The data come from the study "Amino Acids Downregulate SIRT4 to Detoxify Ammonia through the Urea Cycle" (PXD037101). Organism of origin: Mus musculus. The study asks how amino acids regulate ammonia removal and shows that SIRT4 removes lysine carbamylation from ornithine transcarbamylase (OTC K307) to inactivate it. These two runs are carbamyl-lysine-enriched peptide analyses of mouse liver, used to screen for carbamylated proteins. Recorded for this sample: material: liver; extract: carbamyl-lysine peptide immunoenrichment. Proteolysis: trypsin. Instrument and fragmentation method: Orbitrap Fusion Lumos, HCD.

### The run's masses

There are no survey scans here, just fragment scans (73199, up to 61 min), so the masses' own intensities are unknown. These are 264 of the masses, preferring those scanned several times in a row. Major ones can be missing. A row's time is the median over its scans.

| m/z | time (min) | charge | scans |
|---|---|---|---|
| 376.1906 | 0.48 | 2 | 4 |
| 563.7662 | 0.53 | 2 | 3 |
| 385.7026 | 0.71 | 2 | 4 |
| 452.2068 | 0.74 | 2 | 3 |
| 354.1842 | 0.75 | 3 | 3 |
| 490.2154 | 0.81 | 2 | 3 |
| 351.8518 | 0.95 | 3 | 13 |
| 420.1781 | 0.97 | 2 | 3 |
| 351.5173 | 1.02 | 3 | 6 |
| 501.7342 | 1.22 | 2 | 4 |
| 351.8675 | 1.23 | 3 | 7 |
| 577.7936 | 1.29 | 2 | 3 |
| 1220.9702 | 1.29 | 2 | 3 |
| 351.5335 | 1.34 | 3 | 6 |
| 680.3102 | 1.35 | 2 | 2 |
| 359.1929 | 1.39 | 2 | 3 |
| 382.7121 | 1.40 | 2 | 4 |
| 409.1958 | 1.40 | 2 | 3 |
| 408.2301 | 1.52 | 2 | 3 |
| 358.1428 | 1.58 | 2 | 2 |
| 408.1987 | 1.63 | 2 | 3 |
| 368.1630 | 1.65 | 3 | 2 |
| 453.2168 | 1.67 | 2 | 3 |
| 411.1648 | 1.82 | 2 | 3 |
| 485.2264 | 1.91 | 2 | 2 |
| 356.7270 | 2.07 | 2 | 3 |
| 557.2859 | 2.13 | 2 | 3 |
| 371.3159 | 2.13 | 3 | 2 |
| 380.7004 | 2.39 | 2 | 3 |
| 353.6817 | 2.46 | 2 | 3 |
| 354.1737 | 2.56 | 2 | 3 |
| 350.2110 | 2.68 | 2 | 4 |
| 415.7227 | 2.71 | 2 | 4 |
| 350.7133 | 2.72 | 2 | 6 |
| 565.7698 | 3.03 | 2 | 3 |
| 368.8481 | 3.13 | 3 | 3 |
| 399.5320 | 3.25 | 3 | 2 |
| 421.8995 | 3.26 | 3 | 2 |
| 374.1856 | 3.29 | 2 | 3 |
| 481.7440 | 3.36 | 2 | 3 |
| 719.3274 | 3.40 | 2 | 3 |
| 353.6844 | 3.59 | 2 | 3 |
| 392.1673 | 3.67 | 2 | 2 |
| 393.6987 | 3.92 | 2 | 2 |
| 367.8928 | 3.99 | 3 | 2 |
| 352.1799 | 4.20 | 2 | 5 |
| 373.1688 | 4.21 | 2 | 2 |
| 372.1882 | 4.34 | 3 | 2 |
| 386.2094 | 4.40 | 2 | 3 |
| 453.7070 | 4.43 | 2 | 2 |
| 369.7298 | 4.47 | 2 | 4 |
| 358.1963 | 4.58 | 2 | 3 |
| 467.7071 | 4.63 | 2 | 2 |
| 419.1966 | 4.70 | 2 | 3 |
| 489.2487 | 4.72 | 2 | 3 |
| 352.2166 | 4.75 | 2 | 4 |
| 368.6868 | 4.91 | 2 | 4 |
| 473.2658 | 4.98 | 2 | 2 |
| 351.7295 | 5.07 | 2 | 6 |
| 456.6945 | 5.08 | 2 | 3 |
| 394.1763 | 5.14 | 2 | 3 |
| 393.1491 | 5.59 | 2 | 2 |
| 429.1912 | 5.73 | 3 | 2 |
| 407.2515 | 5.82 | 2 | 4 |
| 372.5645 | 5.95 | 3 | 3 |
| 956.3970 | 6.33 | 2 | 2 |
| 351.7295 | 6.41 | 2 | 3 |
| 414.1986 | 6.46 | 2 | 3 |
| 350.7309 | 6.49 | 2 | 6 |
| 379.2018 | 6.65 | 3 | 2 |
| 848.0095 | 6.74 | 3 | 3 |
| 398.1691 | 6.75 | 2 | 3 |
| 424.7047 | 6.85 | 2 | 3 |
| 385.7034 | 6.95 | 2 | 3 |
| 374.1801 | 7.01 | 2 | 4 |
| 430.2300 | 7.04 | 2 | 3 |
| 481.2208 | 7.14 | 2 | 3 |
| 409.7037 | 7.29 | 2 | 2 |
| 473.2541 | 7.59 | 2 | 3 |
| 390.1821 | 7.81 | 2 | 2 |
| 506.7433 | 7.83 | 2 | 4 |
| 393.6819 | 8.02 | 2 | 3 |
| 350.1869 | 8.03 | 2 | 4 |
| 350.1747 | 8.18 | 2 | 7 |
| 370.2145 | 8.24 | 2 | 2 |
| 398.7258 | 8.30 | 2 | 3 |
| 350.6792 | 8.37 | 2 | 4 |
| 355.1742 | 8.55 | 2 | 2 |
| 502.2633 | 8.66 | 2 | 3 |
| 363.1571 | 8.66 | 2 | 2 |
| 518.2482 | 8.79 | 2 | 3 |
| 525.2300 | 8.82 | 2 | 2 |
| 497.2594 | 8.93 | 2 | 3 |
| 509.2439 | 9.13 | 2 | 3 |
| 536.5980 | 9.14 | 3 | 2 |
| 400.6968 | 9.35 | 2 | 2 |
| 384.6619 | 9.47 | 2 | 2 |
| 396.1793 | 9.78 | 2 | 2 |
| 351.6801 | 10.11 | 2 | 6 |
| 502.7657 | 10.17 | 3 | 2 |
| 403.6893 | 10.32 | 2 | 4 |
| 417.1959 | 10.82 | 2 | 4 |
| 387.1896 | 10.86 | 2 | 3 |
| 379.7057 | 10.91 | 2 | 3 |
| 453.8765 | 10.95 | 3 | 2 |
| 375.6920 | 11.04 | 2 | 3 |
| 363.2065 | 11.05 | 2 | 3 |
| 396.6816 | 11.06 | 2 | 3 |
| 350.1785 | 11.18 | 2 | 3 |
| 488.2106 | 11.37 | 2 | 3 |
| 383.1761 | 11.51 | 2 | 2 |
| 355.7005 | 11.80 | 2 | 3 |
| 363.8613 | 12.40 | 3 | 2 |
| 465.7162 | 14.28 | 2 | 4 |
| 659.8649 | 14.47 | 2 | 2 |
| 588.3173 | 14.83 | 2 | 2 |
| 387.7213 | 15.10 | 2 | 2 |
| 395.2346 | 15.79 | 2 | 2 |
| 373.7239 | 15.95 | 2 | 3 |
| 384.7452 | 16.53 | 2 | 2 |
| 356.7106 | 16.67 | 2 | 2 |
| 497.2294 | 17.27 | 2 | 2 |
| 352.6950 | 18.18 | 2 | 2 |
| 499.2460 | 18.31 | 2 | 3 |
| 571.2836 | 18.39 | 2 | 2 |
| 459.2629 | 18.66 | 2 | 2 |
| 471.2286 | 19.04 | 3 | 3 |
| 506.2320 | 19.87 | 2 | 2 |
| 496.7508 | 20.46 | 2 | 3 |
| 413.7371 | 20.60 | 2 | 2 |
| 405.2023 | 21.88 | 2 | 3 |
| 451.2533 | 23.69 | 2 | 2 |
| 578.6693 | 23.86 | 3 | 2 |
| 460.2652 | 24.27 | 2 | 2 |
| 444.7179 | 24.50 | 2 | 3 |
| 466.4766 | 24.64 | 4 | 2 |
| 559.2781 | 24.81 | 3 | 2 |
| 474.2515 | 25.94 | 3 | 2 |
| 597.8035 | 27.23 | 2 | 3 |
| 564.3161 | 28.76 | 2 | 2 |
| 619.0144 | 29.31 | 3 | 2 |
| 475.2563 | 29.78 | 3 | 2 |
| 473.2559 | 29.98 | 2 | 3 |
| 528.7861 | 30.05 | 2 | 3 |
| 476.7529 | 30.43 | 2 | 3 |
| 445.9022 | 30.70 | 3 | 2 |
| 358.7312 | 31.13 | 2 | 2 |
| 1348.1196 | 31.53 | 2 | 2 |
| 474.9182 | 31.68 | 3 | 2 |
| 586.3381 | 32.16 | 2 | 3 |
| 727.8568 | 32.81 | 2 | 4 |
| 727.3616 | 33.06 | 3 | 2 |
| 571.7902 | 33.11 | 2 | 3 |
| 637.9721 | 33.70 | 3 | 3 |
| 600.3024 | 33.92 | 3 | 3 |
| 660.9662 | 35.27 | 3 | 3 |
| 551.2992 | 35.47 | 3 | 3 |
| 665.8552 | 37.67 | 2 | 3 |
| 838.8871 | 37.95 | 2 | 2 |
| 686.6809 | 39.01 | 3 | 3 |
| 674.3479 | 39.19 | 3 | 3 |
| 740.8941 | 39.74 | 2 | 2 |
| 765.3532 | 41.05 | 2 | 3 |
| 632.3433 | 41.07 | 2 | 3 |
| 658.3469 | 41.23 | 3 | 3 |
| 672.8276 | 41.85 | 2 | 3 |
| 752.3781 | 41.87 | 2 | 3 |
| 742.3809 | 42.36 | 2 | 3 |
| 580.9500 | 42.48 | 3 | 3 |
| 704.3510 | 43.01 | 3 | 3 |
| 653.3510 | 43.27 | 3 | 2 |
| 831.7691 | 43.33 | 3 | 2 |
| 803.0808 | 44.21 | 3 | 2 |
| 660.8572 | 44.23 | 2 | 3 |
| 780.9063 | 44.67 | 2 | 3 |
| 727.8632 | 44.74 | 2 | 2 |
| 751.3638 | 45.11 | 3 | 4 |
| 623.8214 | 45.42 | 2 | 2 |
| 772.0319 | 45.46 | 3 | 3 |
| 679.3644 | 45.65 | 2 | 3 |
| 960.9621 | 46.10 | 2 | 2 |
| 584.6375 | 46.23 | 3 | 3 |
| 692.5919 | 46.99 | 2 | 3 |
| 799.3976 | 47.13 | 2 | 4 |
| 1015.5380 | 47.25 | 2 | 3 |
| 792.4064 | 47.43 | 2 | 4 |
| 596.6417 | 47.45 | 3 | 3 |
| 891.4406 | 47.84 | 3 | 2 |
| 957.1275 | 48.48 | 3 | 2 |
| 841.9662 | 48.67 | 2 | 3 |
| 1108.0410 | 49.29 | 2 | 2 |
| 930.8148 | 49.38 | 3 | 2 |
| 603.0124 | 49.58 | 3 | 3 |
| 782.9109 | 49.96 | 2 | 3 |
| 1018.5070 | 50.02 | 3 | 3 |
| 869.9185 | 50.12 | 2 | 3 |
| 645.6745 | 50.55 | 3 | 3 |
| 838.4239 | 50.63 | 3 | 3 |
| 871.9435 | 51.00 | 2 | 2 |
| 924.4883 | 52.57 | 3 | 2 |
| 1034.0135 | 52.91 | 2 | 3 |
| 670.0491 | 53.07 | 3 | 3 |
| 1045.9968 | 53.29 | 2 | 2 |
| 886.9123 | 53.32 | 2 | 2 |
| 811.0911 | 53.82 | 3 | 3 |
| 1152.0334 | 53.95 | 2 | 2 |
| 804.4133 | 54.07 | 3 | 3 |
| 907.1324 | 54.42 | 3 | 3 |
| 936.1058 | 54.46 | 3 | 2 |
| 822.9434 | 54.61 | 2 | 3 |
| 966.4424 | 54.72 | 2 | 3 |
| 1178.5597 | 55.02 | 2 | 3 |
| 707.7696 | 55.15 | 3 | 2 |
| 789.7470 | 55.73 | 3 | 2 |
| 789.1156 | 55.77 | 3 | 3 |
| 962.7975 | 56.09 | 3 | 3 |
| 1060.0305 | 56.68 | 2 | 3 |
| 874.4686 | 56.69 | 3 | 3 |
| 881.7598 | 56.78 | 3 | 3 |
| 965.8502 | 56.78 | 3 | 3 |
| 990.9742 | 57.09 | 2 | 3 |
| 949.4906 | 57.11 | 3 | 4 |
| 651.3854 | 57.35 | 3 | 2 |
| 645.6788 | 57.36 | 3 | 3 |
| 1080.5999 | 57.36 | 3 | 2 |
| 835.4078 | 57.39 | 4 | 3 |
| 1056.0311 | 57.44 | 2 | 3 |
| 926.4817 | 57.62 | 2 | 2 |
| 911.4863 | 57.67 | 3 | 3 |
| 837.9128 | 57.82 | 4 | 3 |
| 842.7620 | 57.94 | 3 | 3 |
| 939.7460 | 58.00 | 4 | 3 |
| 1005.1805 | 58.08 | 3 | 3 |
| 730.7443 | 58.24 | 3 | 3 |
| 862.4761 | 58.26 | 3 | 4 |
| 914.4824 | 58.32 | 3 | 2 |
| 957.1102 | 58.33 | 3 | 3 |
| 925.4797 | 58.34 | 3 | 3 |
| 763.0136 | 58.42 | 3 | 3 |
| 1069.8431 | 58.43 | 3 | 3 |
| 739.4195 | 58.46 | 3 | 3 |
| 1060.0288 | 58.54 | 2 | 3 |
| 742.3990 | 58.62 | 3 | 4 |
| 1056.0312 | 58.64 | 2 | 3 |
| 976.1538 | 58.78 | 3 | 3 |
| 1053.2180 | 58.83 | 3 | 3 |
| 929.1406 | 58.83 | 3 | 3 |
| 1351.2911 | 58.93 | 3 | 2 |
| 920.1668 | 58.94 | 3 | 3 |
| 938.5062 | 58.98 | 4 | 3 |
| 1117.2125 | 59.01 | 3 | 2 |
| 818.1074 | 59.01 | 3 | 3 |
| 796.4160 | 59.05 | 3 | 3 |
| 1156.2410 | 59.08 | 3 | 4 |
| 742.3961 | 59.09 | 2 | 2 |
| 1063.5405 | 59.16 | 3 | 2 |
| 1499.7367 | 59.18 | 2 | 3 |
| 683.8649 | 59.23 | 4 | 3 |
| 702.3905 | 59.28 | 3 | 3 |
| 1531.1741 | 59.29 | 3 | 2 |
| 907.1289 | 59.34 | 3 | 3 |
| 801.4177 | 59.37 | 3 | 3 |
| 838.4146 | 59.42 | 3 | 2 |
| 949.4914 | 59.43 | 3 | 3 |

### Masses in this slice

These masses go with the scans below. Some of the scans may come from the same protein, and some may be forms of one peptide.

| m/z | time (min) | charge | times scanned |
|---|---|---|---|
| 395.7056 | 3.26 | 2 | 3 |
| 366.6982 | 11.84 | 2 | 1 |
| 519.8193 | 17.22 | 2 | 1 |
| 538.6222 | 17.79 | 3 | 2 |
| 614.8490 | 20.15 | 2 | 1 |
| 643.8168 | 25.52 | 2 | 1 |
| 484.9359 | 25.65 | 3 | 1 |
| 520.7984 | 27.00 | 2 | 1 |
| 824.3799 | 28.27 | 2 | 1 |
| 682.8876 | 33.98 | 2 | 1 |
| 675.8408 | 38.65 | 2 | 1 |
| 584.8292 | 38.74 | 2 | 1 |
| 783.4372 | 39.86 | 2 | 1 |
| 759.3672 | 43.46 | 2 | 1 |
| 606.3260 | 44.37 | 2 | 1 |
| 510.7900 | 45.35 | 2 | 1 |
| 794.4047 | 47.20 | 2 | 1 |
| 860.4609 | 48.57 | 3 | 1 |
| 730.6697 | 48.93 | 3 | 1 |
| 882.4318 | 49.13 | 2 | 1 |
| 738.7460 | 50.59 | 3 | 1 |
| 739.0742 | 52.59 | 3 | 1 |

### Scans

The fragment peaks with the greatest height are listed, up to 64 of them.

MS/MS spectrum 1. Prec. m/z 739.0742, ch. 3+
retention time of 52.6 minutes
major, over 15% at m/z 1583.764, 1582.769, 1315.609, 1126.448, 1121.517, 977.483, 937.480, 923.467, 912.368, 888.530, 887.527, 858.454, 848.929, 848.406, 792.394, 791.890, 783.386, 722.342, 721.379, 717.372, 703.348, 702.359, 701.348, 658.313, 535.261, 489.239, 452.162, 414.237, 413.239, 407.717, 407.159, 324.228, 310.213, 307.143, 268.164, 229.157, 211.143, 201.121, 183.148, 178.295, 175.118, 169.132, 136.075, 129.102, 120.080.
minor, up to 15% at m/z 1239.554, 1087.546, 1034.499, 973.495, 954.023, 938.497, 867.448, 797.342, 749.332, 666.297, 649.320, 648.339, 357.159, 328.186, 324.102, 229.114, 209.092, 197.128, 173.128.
Matches:
* IPVPILPGLPMNN(deam)HGNYIVR (prob. 0.80)
* IPVPILPGLPMN(deam)NHGNYIVR (prob. 0.05)
Source protein: Electron transfer flavoprotein-ubiquinone oxidoreductase, mitochondrial (Etfdh, Q921G7)
Fragment assignments, taking the likeliest candidate: imm. Y at 136.075, y1 at 175.118, a2 at 183.148, b2 at 211.143, internal-LPG at 268.164, b3 at 310.213, internal-PIL at 324.228, y11++ at 658.313, y14-NH3++ at 783.386, y14++ at 791.890, y14++ M+1 at 792.394, y7 at 858.454, y8 at 973.495, y11 at 1315.609, y14 at 1582.769, y14 M+1 at 1583.764

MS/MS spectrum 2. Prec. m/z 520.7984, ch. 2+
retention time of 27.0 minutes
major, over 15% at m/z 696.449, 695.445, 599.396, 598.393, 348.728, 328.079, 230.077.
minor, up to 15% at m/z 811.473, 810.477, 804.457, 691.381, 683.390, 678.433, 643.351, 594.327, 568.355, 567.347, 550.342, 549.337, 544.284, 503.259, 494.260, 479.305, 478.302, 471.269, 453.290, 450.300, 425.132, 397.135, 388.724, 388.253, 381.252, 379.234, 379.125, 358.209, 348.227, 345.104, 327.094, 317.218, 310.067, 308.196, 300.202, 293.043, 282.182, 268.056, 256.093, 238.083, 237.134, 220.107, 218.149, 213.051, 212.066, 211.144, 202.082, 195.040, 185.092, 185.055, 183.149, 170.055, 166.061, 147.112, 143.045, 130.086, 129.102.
Matches:
* VHIGYLPNK (prob. 0.90)
Source protein: GTP cyclohydrolase 1 (Gch1, Q05915)
Fragment assignments: y1-H2O at 129.102, y1-NH3 at 130.086, y1 at 147.112, b2 at 237.134, y3 at 358.209, y8++ at 471.269, b6 at 683.390, y6 at 691.381, y7 at 804.457

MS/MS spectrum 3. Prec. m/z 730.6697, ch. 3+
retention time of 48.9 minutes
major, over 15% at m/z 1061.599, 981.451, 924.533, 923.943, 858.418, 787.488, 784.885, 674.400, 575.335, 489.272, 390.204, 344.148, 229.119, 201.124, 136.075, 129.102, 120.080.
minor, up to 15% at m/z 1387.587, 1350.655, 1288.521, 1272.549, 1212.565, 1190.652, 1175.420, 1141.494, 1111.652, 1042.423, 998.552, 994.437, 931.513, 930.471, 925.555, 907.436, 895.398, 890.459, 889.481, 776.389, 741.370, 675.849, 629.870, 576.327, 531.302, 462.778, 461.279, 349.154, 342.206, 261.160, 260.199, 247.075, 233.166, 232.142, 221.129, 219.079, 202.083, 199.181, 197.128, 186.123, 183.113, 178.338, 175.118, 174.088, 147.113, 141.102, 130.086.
Matches:
* DIDMFSMC(cam)EHHLVPFVGR (prob. 0.99)
Source protein: GTP cyclohydrolase 1 (Gch1, Q05915)
Fragment assignments: imm. F at 120.080, y1 at 175.118, internal-VP at 197.128, a2 at 201.124, b2 at 229.119, y2 at 232.142, internal-DM at 247.075, b3 at 344.148, y8++ at 462.778, y9++ at 531.302, y5 at 575.335, y6 at 674.400, y11++ at 675.849, y12++ at 741.370, y13++ at 784.885, y7 at 787.488, y14++ at 858.418, y15++ at 923.943, y8 at 924.533, y16++ at 981.451, y9 at 1061.599, y10 at 1190.652, y11 at 1350.655

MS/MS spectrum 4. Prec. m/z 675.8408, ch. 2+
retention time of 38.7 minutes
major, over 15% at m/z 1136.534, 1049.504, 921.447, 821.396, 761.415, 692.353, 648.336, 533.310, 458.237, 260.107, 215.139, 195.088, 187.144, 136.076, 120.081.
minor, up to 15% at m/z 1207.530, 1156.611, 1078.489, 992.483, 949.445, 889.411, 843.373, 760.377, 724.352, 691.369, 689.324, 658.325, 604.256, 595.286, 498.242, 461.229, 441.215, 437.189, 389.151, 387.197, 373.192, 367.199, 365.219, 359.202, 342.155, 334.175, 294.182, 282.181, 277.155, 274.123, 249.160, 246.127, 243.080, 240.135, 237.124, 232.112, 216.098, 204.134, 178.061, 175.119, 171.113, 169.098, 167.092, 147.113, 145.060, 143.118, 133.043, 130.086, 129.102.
Matches:
* TLSGAC(cam)LDPAAFK (prob. 0.99)
Source protein: Electron transfer flavoprotein-ubiquinone oxidoreductase, mitochondrial (Etfdh, Q921G7)
Fragment assignments: imm. F at 120.081, y1-H2O at 129.102, y1-NH3 at 130.086, imm. C(cam) at 133.043, internal-SG at 145.060, y1 at 147.113, internal-PA at 169.098, a2 at 187.144, b2 at 215.139, internal-SGA at 216.098, internal-PAA at 240.135, internal-C(cam)L-CO at 246.127, internal-C(cam)L at 274.123, y2-NH3 at 277.155, y2 at 294.182, y3 at 365.219, internal-C(cam)LD at 389.151, y8++ at 461.229, y5 at 533.310, y6 at 648.336, y7 at 761.415, y8 at 921.447, y9 at 992.483, y10 at 1049.504, y11 at 1136.534

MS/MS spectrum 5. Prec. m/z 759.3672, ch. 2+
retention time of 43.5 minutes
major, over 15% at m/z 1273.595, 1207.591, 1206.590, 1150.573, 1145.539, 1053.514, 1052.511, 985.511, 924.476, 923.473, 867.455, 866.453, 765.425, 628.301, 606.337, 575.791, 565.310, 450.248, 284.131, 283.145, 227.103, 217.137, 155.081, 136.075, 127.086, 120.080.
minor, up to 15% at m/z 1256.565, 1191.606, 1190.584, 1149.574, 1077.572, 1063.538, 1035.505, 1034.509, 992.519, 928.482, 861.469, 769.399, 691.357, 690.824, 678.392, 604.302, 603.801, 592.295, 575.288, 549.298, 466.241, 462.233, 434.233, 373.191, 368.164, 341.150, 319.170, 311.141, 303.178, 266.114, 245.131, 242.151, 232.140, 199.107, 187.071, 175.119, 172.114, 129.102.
Matches:
* MLQC(cam)GYSIVFGSR (prob. 0.99)
Source protein: Metalloreductase STEAP4 (Steap4, Q923B6)
Fragment assignments: imm. F at 120.080, imm. Y at 136.075, y1 at 175.119, a2 at 217.137, b2 at 245.131, y3 at 319.170, b3 at 373.191, y4 at 466.241, y5 at 565.310, y11-H2O++ at 628.301, y6 at 678.392, y7 at 765.425, y8 at 928.482, y9 at 985.511, y10 at 1145.539, b11 at 1256.565, y11 at 1273.595
Likely co-fragmented peptide: FYGPEGPYGVFAGR (2+, m/z 758.87): y2 at 232.140, y3 at 303.178, b2 at 311.141, y4 at 450.248, y6 at 606.337, y7 at 769.399, y8 at 866.453, y9 at 923.473, y10 at 1052.511, y11 at 1149.574, y12 at 1206.590

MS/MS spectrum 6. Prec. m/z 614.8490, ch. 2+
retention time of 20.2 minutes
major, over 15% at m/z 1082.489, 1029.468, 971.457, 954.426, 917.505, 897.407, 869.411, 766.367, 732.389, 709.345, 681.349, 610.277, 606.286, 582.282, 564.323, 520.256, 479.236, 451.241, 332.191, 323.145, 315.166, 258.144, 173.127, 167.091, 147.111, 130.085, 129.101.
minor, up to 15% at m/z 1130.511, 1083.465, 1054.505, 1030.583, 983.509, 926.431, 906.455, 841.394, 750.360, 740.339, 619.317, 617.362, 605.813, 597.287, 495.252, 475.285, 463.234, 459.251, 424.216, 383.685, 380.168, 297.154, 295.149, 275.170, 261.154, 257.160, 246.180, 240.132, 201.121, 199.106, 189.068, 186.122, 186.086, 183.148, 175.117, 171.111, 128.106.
Matches:
* TPIK(cam)DAATGAVK (prob. 0.75)
* another sequence or form (prob. 0.25)
Source protein: Very long-chain specific acyl-CoA dehydrogenase, mitochondrial (Acadvl, P50544), if the peptide is right
Fragment assignments: y1-H2O at 129.101, y1-NH3 at 130.085, y1 at 147.111, a2 at 171.111, b2 at 199.106, y2 at 246.180, y9++ at 459.251, y5 at 475.285, y11++ at 564.323, y7 at 617.362, y8 at 732.389, y9 at 917.505, b10 at 983.509, y10 at 1030.583

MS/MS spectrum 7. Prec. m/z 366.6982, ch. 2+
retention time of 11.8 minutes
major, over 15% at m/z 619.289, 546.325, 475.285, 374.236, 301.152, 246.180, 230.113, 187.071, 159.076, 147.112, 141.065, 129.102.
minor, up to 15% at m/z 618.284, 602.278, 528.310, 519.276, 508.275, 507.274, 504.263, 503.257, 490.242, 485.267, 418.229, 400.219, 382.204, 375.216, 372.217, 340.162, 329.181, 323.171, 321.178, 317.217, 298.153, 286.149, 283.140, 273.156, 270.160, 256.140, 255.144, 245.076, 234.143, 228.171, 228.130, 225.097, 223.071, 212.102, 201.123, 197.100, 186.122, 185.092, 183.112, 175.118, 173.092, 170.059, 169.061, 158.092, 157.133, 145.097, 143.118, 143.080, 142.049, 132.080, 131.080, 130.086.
Matches:
* DAATGAVK (prob. 0.99)
Source protein: Very long-chain specific acyl-CoA dehydrogenase, mitochondrial (Acadvl, P50544)
Fragment assignments: y1-H2O at 129.102, y1-NH3 at 130.086, internal-AA at 143.080, internal-AT-CO at 145.097, y1 at 147.112, a2 at 159.076, b2-H2O at 169.061, internal-AT at 173.092, b2 at 187.071, y2-H2O at 228.171, a3 at 230.113, y2 at 246.180, internal-AATG at 301.152, y3 at 317.217, internal-TGAV at 329.181, y4 at 374.236, y5 at 475.285, y6-H2O at 528.310, y6 at 546.325

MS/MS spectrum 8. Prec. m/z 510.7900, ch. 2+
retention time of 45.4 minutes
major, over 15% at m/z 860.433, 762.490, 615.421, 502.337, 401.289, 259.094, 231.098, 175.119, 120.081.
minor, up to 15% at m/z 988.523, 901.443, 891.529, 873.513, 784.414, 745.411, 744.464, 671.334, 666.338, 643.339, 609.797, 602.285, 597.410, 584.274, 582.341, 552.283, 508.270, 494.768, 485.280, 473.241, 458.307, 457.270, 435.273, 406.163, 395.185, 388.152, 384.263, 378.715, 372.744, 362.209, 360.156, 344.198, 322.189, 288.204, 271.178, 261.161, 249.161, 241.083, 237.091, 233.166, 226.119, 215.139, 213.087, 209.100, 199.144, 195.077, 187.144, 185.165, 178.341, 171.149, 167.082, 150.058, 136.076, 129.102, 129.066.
Matches:
* EEFLTLIR (prob. 0.99)
Source protein: GTP cyclohydrolase 1 (Gch1, Q05915)
Fragment assignments: imm. F at 120.081, y1 at 175.119, internal-LT-CO at 187.144, internal-LT at 215.139, a2 at 231.098, internal-FL-CO at 233.166, b2-H2O at 241.083, b2 at 259.094, internal-FL at 261.161, y2-NH3 at 271.178, y2 at 288.204, internal-FLT-H2O at 344.198, internal-FLT at 362.209, y6-H2O++ at 372.744, y3-NH3 at 384.263, b3-H2O at 388.152, y3 at 401.289, b3 at 406.163, y4 at 502.337, y5-H2O at 597.410, b5-H2O at 602.285, y5 at 615.421, y6 at 762.490, y7 at 891.529
Likely co-fragmented peptide: VVLDDKDYFLFR (3+, m/z 510.60): b2 at 199.144, y2 at 322.189, y3 at 435.273, y4 at 582.341, y5 at 745.411, y6 at 860.433, y7 at 988.523

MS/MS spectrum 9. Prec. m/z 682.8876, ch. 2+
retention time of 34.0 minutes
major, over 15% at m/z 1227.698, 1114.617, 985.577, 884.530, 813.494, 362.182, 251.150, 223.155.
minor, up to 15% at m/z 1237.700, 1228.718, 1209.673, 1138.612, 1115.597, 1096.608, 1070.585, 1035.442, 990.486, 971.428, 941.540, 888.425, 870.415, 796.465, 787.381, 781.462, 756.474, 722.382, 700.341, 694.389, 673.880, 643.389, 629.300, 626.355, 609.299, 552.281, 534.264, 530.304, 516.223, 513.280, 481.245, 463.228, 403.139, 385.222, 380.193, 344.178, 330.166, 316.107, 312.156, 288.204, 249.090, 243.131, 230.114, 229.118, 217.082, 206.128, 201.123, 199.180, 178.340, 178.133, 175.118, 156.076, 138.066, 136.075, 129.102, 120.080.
Matches:
* HLETAGILGANIR (prob. 0.99)
Source protein: Hydroxyacid-oxoacid transhydrogenase, mitochondrial (Adhfe1, Q8R0N6)
Fragment assignments: y1 at 175.118, a2 at 223.155, internal-TAG at 230.114, b2 at 251.150, y2 at 288.204, b3-H2O at 362.182, b3 at 380.193, y3-NH3 at 385.222, b4-H2O at 463.228, b4 at 481.245, y5-NH3 at 513.280, y5 at 530.304, b5-H2O at 534.264, b5 at 552.281, b6 at 609.299, y6-NH3 at 626.355, y6 at 643.389, precursor-H2O++ at 673.880, a7 at 694.389, b7 at 722.382, y7 at 756.474, y8-NH3 at 796.465, y8 at 813.494, y9 at 884.530, y10 at 985.577, y11-H2O at 1096.608, y11 at 1114.617, y12 at 1227.698

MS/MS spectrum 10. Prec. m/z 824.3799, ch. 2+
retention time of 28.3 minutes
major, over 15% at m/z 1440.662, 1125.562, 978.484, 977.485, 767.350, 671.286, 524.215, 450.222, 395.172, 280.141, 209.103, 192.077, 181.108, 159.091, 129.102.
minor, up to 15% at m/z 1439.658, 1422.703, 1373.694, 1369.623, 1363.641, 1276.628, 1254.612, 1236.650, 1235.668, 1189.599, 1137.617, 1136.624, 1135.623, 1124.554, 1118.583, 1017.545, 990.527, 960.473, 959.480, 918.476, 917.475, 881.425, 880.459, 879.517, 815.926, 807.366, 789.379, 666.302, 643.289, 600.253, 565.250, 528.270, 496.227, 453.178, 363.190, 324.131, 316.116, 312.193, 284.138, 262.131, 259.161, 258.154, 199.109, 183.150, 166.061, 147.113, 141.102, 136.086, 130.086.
Matches:
* AHADEFPLTTDSSEK (prob. 0.99)
Source protein: Metalloreductase STEAP4 (Steap4, Q923B6)
Fragment assignments: y1-H2O at 129.102, y1-NH3 at 130.086, y1 at 147.113, a2 at 181.108, b2 at 209.103, b3-H2O at 262.131, b3 at 280.141, internal-PLT at 312.193, internal-ADE at 316.116, internal-HAD at 324.131, y3 at 363.190, b4 at 395.172, y4 at 450.222, internal-HADE at 453.178, b5 at 524.215, internal-PLTTD at 528.270, y5 at 565.250, b12++ at 643.289, y6 at 666.302, b6 at 671.286, y7 at 767.350, b8 at 881.425, y9-H2O at 959.480, y9-NH3 at 960.473, y9 at 977.485, y9 M+1 at 978.484, y10 at 1124.554, y13 at 1439.658

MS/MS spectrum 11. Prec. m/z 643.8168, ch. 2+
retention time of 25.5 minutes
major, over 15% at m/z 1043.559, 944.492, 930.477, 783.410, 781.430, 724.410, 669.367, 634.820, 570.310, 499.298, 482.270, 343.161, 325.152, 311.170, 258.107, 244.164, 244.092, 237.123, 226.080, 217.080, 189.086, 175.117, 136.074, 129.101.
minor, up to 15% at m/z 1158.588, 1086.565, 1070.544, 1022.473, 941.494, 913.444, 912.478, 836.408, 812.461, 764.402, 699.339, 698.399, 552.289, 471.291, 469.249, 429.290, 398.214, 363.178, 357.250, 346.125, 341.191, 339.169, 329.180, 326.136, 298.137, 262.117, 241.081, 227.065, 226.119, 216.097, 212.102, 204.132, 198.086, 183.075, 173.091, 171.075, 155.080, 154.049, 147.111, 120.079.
Matches:
* SEEENQVNLPK (prob. 0.99)
Source protein: GTP cyclohydrolase 1 (Gch1, Q05915)
Fragment assignments: y1-H2O at 129.101, y1 at 147.111, a2 at 189.086, b2 at 217.080, y2 at 244.164, b3 at 346.125, y3 at 357.250, y7-NH3++ at 398.214, y4 at 471.291, y7 at 812.461, y8 at 941.494, y9 at 1070.544
Likely co-fragmented peptide: QDVYGPQPQVR (2+, m/z 643.83): y1 at 175.117, b2 at 244.092, b3 at 343.161, y4 at 499.298, y6 at 724.410, y7 at 781.430, y8 at 944.492, y9 at 1043.559, y10 at 1158.588

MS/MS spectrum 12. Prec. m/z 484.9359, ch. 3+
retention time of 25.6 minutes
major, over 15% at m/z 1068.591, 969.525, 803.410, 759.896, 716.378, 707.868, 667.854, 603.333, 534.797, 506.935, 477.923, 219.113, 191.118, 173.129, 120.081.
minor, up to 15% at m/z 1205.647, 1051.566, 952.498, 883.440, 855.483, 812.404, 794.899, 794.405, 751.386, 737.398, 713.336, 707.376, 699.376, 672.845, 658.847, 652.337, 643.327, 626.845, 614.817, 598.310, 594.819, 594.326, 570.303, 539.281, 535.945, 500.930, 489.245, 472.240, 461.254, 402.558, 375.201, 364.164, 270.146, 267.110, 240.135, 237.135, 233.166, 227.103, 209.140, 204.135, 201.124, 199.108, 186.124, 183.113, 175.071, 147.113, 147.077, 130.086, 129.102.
Matches:
* SLIAK(cam)AVDHATNR (prob. 0.40)
* another sequence or form (prob. 0.60)
Source protein: Very long-chain specific acyl-CoA dehydrogenase, mitochondrial (Acadvl, P50544), if the peptide is right
Fragment assignments: a2 at 173.129, b2-H2O at 183.113, b2 at 201.124, y4 at 461.254, y10++ at 570.303, y5 at 598.310, y11++ at 626.845, y6 at 713.336, y7-H2O at 794.405, y7 at 812.404, y8 at 883.440

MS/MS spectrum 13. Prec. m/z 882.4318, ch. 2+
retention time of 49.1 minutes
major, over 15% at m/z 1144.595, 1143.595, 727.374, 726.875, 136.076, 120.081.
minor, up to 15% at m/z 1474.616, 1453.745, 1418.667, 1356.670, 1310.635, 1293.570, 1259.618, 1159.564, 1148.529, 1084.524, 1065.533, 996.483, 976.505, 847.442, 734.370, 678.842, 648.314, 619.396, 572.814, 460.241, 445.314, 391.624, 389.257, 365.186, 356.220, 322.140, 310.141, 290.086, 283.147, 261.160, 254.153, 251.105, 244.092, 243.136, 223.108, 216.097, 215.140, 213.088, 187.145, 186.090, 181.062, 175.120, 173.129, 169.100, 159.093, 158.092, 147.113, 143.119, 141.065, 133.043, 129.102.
Matches:
* FYPPDPAQ(deam)LTEDITR (prob. 0.95)
Source protein: Protein 4.1 (Epb41, P48193) (or a close relative)
Fragment assignments: imm. F at 120.081, imm. Y at 136.076, y1-NH3 at 158.092, internal-PA at 169.100, y1 at 175.120, internal-LT-CO at 187.145, internal-PD at 213.088, internal-LT at 215.140, internal-Q(deam)L at 243.136, a2 at 283.147, internal-PPD at 310.141, y3 at 389.257, y12++ at 678.842, y13++ at 727.374, y6 at 734.370, y7 at 847.442, y8 at 976.505, y10 at 1144.595, y11 at 1259.618, y12 at 1356.670, y13 at 1453.745

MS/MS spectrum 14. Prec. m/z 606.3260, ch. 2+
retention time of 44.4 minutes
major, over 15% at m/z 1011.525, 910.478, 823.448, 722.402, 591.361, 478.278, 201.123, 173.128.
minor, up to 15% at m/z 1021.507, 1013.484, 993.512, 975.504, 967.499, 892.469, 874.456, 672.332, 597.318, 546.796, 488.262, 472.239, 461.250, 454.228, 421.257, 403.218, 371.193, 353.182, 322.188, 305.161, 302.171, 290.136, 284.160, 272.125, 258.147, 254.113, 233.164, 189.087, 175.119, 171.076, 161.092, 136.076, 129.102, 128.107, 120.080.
Matches:
* TVTSTMLGVFR (prob. 0.99)
Source protein: GTP cyclohydrolase 1 (Gch1, Q05915)
Fragment assignments: imm. F at 120.080, internal-TS-CO at 161.092, internal-TS-H2O at 171.076, a2 at 173.128, y1 at 175.119, internal-TS at 189.087, b2 at 201.123, internal-TST-H2O at 272.125, b3-H2O at 284.160, internal-TST at 290.136, b3 at 302.171, y2-NH3 at 305.161, y2 at 322.188, b4-H2O at 371.193, y7-H2O++ at 403.218, y3 at 421.257, y4-NH3 at 461.250, b5-H2O at 472.239, y4 at 478.278, y10-H2O++ at 546.796, y5 at 591.361, precursor-H2O++ at 597.318, y6 at 722.402, y7 at 823.448, y8-H2O at 892.469, y8 at 910.478, y9-H2O at 993.512, y9 at 1011.525

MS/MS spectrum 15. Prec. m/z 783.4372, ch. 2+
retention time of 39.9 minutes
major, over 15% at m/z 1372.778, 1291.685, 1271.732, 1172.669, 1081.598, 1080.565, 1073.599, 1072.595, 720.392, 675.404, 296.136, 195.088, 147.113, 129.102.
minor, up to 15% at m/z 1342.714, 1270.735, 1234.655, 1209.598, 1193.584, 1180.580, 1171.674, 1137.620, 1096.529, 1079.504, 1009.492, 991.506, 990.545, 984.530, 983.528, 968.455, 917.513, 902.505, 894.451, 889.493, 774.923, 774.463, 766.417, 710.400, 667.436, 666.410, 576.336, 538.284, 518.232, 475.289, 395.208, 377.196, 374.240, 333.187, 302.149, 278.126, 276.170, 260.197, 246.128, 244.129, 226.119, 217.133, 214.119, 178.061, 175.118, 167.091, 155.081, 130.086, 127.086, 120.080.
Matches:
* GHTVVGVEISEIGIR (prob. 0.90)
Source protein: Thiopurine S-methyltransferase (Tpmt, O55060)
Fragment assignments: a2 at 167.091, y1 at 175.118, b2 at 195.088, b3-H2O at 278.126, b3 at 296.136, b4-H2O at 377.196, b4 at 395.208, precursor-NH3++ at 774.923, y10 at 1072.595, y11 at 1171.674, y12 at 1270.735

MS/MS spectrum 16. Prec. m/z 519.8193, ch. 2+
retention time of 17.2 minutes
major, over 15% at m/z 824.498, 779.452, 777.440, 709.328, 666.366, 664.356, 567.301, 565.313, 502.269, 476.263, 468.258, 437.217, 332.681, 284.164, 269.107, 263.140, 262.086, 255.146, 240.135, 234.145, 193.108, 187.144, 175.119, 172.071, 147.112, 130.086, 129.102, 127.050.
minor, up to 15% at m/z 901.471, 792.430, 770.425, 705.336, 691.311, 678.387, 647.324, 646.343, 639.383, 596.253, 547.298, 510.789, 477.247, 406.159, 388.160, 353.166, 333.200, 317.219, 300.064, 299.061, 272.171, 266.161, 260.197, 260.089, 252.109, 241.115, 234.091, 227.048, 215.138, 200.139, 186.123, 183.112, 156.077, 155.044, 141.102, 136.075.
Matches:
* EHVAKTLLK (prob. 0.20)
* HEVAKTLLK (prob. 0.05)
* another sequence or form (prob. 0.75)
Source protein: Cytosolic phospholipase A2 delta (Pla2g4d, Q50L43), if the peptide is right
Fragment assignments, taking the likeliest candidate: y1-H2O at 129.102, y1-NH3 at 130.086, y1 at 147.112, y2 at 260.197, b4 at 437.217, b5-H2O at 547.298, b5 at 565.313, b6 at 666.366, b7 at 779.452

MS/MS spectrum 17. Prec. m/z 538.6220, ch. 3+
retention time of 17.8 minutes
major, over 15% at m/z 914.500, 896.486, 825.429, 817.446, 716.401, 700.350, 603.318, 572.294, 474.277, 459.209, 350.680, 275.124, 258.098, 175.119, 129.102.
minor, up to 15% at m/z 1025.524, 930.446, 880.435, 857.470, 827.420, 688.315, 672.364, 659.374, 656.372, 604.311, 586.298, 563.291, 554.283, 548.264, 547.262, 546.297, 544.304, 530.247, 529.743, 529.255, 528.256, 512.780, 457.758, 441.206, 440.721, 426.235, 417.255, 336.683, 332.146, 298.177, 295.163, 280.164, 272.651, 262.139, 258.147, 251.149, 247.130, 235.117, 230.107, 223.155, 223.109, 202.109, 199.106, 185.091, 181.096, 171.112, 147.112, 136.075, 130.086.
Matches:
* HHPSIQPTLEGGK(cam)R (prob. 0.75)
* another sequence or form (prob. 0.25)
Source protein: Electron transfer flavoprotein-ubiquinone oxidoreductase, mitochondrial (Etfdh, Q921G7), if the peptide is right
Fragment assignments: internal-PT-CO at 171.112, y1 at 175.119, internal-PT-H2O at 181.096, internal-PS at 185.091, internal-PT at 199.106, b4++ at 230.107, internal-HP at 235.117, a2 at 247.130, b2 at 275.124, internal-PSI-H2O at 280.164, internal-PSI at 298.177, b6++ at 350.680, y3 at 417.255, internal-PSIQ at 426.235, b8-H2O++ at 440.721, y8++ at 457.758, b4 at 459.209, y4 at 474.277, y9-H2O++ at 512.780, b5-H2O at 554.283, b5 at 572.294, y5-NH3 at 586.298, y5 at 603.318, b6 at 700.350, y6 at 716.401, y7 at 817.446, b8-H2O at 880.435, y8-H2O at 896.486, y8 at 914.500, y9-NH3 at 1025.524

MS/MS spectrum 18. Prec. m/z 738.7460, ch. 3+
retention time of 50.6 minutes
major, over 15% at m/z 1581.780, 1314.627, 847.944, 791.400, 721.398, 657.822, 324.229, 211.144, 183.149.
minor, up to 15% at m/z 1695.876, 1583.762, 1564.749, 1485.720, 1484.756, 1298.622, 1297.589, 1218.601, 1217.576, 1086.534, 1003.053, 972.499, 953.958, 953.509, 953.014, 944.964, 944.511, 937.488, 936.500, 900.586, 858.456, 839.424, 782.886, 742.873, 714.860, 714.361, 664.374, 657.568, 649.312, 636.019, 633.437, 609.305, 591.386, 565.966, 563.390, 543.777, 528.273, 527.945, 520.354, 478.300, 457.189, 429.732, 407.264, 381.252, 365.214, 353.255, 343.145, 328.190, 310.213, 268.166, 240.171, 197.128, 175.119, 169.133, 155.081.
Matches:
* IPVPILPGLPMNNHGNYIVR (prob. 0.99)
Source protein: Electron transfer flavoprotein-ubiquinone oxidoreductase, mitochondrial (Etfdh, Q921G7)
Fragment assignments: internal-PG at 155.081, internal-PV-CO at 169.133, y1 at 175.119, a2 at 183.149, internal-PV at 197.128, b2 at 211.144, internal-LPG at 268.166, b3 at 310.213, internal-PIL at 324.229, internal-PMN at 343.145, internal-ILPG at 381.252, b4 at 407.264, y7++ at 429.732, internal-PILPG at 478.300, b5 at 520.354, y9++ at 543.777, internal-PILPGL at 591.386, y10++ at 609.305, b6 at 633.437, y11-NH3++ at 649.312, y11++ at 657.822, y5 at 664.374, y12++ at 714.361, y12++ M+1 at 714.860, y6 at 721.398, y13++ at 742.873, y14-NH3++ at 782.886, y14++ at 791.400, y15-NH3++ at 839.424, y15++ at 847.944, y7 at 858.456, b9 at 900.586, y17-NH3++ at 944.511, y17++ at 953.014, y17++ M+1 at 953.509, y8 at 972.499, y9 at 1086.534, y10 at 1217.576, y11-NH3 at 1297.589, y11 at 1314.627, y13 at 1484.756, y14-NH3 at 1564.749, y14 at 1581.780

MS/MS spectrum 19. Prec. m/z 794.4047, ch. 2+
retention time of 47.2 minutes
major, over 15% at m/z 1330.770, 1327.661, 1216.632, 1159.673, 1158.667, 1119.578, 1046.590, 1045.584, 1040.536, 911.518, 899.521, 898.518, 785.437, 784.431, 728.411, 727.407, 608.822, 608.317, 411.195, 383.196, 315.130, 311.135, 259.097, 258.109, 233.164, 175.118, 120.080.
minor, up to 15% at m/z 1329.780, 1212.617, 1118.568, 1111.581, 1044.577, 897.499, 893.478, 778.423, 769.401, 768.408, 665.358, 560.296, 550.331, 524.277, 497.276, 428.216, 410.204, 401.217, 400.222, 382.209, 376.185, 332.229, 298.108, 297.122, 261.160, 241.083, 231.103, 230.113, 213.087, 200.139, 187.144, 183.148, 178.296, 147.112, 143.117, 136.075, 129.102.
Matches:
* FLDTAFDLDAFK(cam)K (prob. 0.75)
* another sequence or form (prob. 0.25)
Source protein: 2-oxoglutarate dehydrogenase complex component E1 (Ogdh, Q60597), if the peptide is right
Fragment assignments: imm. F at 120.080, y1-H2O at 129.102, y1 at 147.112, a2 at 233.164, b2 at 261.160, y2 at 332.229, b3 at 376.185, y4 at 550.331, y5 at 665.358, y7 at 893.478, y8 at 1040.536, y9 at 1111.581, y10 at 1212.617, y11 at 1327.661

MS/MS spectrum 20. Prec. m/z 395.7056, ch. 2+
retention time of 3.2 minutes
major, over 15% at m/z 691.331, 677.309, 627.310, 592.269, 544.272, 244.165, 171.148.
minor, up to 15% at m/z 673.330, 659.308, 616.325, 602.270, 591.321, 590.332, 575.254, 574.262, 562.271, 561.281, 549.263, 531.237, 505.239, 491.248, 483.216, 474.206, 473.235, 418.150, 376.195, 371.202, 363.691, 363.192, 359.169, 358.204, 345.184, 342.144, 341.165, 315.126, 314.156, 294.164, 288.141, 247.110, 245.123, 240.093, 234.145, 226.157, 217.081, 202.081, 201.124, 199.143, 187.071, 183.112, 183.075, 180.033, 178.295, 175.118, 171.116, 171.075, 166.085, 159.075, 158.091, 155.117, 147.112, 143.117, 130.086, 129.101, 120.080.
Matches:
* VVSENSR (prob. 0.98)
Source protein: Nuclear mitotic apparatus protein 1 (Numa1, E9Q7G0)
Fragment assignments: y1-NH3 at 158.091, a2 at 171.148, y1 at 175.118, b2 at 199.143, internal-NS at 202.081, internal-SE at 217.081, y2-NH3 at 245.123, y3-NH3 at 359.169, y3 at 376.195, y4 at 505.239, y5-H2O at 574.262, y5 at 592.269, y6-H2O at 673.330, y6 at 691.331

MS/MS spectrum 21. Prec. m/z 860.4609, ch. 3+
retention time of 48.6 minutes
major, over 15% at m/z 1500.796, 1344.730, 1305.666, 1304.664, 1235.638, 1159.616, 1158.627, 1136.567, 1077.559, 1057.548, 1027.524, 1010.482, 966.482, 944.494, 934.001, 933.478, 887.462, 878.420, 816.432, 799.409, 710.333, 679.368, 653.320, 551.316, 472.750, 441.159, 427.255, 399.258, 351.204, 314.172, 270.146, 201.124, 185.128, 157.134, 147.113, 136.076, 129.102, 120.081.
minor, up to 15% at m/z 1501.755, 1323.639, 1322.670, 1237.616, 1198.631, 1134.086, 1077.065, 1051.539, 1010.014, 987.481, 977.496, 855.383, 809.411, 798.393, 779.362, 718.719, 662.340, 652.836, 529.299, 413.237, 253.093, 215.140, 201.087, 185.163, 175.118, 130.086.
Matches:
* LAEIVGMHDLGVSVTLGAHQSIGFK (prob. 0.99)
Source protein: Very long-chain specific acyl-CoA dehydrogenase, mitochondrial (Acadvl, P50544)
Fragment assignments: imm. F at 120.081, y1-H2O at 129.102, y1-NH3 at 130.086, y1 at 147.113, a2 at 157.134, b2 at 185.128, internal-AE at 201.087, internal-VT at 201.124, internal-TL at 215.140, internal-HD at 253.093, b3 at 314.172, y3 at 351.204, a4 at 399.258, internal-AEIV at 413.237, b4 at 427.255, y9++ at 472.750, y10++ at 529.299, y5 at 551.316, b13-H2O++ at 652.836, y6-NH3 at 662.340, y6 at 679.368, y7-NH3 at 799.409, y7 at 816.432, y8 at 887.462, y9 at 944.494, b9 at 966.482, y20++ at 1027.524, y21++ at 1077.065, b11 at 1136.567, y11 at 1158.627, b12 at 1235.638, b13-H2O at 1304.664, b13-H2O M+1 at 1305.666, b13 at 1322.670, y13 at 1344.730, y15 at 1500.796

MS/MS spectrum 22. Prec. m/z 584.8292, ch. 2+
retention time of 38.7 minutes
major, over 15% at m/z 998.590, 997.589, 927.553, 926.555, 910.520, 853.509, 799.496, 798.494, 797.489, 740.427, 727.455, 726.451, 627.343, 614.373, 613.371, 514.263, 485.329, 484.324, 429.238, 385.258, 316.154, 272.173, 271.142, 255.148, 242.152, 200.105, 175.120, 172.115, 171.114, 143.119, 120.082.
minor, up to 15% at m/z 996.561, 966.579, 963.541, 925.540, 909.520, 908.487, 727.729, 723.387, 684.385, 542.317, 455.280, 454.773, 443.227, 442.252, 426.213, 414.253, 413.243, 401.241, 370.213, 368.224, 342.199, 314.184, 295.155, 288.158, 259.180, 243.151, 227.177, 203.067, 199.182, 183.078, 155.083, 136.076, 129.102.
Matches:
* SDIIILAMHR (prob. 0.99)
Source protein: Metalloreductase STEAP4 (Steap4, Q923B6)
Fragment assignments: y1 at 175.120, b2 at 203.067, a3 at 288.158, y2-NH3 at 295.155, b3 at 316.154, a4 at 401.241, b4 at 429.238, y3 at 443.227, y4 at 514.263, b5 at 542.317, y5 at 627.343, y6-NH3 at 723.387, b7 at 726.451, y6 at 740.427, y7 at 853.509, y8 at 966.579

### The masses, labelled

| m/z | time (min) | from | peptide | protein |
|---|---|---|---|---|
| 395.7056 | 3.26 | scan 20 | VVSENSR | Numa1 |
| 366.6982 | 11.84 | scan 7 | DAATGAVK | Acadvl |
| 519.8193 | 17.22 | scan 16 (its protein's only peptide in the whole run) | EHVAKTLLK (only a guess) | Pla2g4d, if the peptide is right (rests on one peptide) |
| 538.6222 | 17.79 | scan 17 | HHPSIQPTLEGGK(cam)R (uncertain) | Etfdh, if the peptide is right |
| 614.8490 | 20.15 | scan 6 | TPIK(cam)DAATGAVK (uncertain) | Acadvl, if the peptide is right |
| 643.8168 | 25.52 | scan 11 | SEEENQVNLPK | Gch1 |
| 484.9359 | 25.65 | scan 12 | SLIAK(cam)AVDHATNR (only a guess) | Acadvl, if the peptide is right |
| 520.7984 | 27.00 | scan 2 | VHIGYLPNK | Gch1 |
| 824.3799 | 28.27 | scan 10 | AHADEFPLTTDSSEK | Steap4 |
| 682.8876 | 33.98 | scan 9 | HLETAGILGANIR | Adhfe1 |
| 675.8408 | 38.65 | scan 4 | TLSGAC(cam)LDPAAFK | Etfdh |
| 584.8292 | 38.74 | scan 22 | SDIIILAMHR | Steap4 |
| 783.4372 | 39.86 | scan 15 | GHTVVGVEISEIGIR | Tpmt |
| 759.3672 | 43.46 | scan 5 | MLQC(cam)GYSIVFGSR | Steap4 |
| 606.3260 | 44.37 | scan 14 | TVTSTMLGVFR | Gch1 |
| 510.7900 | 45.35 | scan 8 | EEFLTLIR | Gch1 |
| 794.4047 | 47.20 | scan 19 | FLDTAFDLDAFK(cam)K (uncertain) | Ogdh, if the peptide is right |
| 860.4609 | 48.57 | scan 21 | LAEIVGMHDLGVSVTLGAHQSIGFK | Acadvl |
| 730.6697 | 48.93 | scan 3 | DIDMFSMC(cam)EHHLVPFVGR | Gch1 |
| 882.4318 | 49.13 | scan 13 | FYPPDPAQ(deam)LTEDITR | Epb41 (or a close relative) |
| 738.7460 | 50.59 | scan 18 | IPVPILPGLPMNNHGNYIVR | Etfdh |
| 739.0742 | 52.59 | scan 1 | IPVPILPGLPMNN(deam)HGNYIVR (site uncertain) | Etfdh |

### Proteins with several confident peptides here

- Scans 1, 4 and 18: 2 peptides of Electron transfer flavoprotein-ubiquinone oxidoreductase, mitochondrial (Etfdh, Q921G7). These scans cover residues 112-124 and 155-174 of its 616 residues. Scan 17 may belong here too.
- Scans 2, 3, 8, 11 and 14: 5 peptides of GTP cyclohydrolase 1 (Gch1, Q05915). These scans cover residues 51-61, 125-151, 216-226 and 233-240 of its 241 residues.
- Scans 5, 10 and 22: 3 peptides of Metalloreductase STEAP4 (Steap4, Q923B6). These scans cover residues 4-18, 38-50 and 74-83 of its 470 residues.
- Scans 7 and 21: 2 peptides of Very long-chain specific acyl-CoA dehydrogenase, mitochondrial (Acadvl, P50544). These scans cover residues 164-188 and 270-277 of its 656 residues. Scans 6 and 12 may belong here too.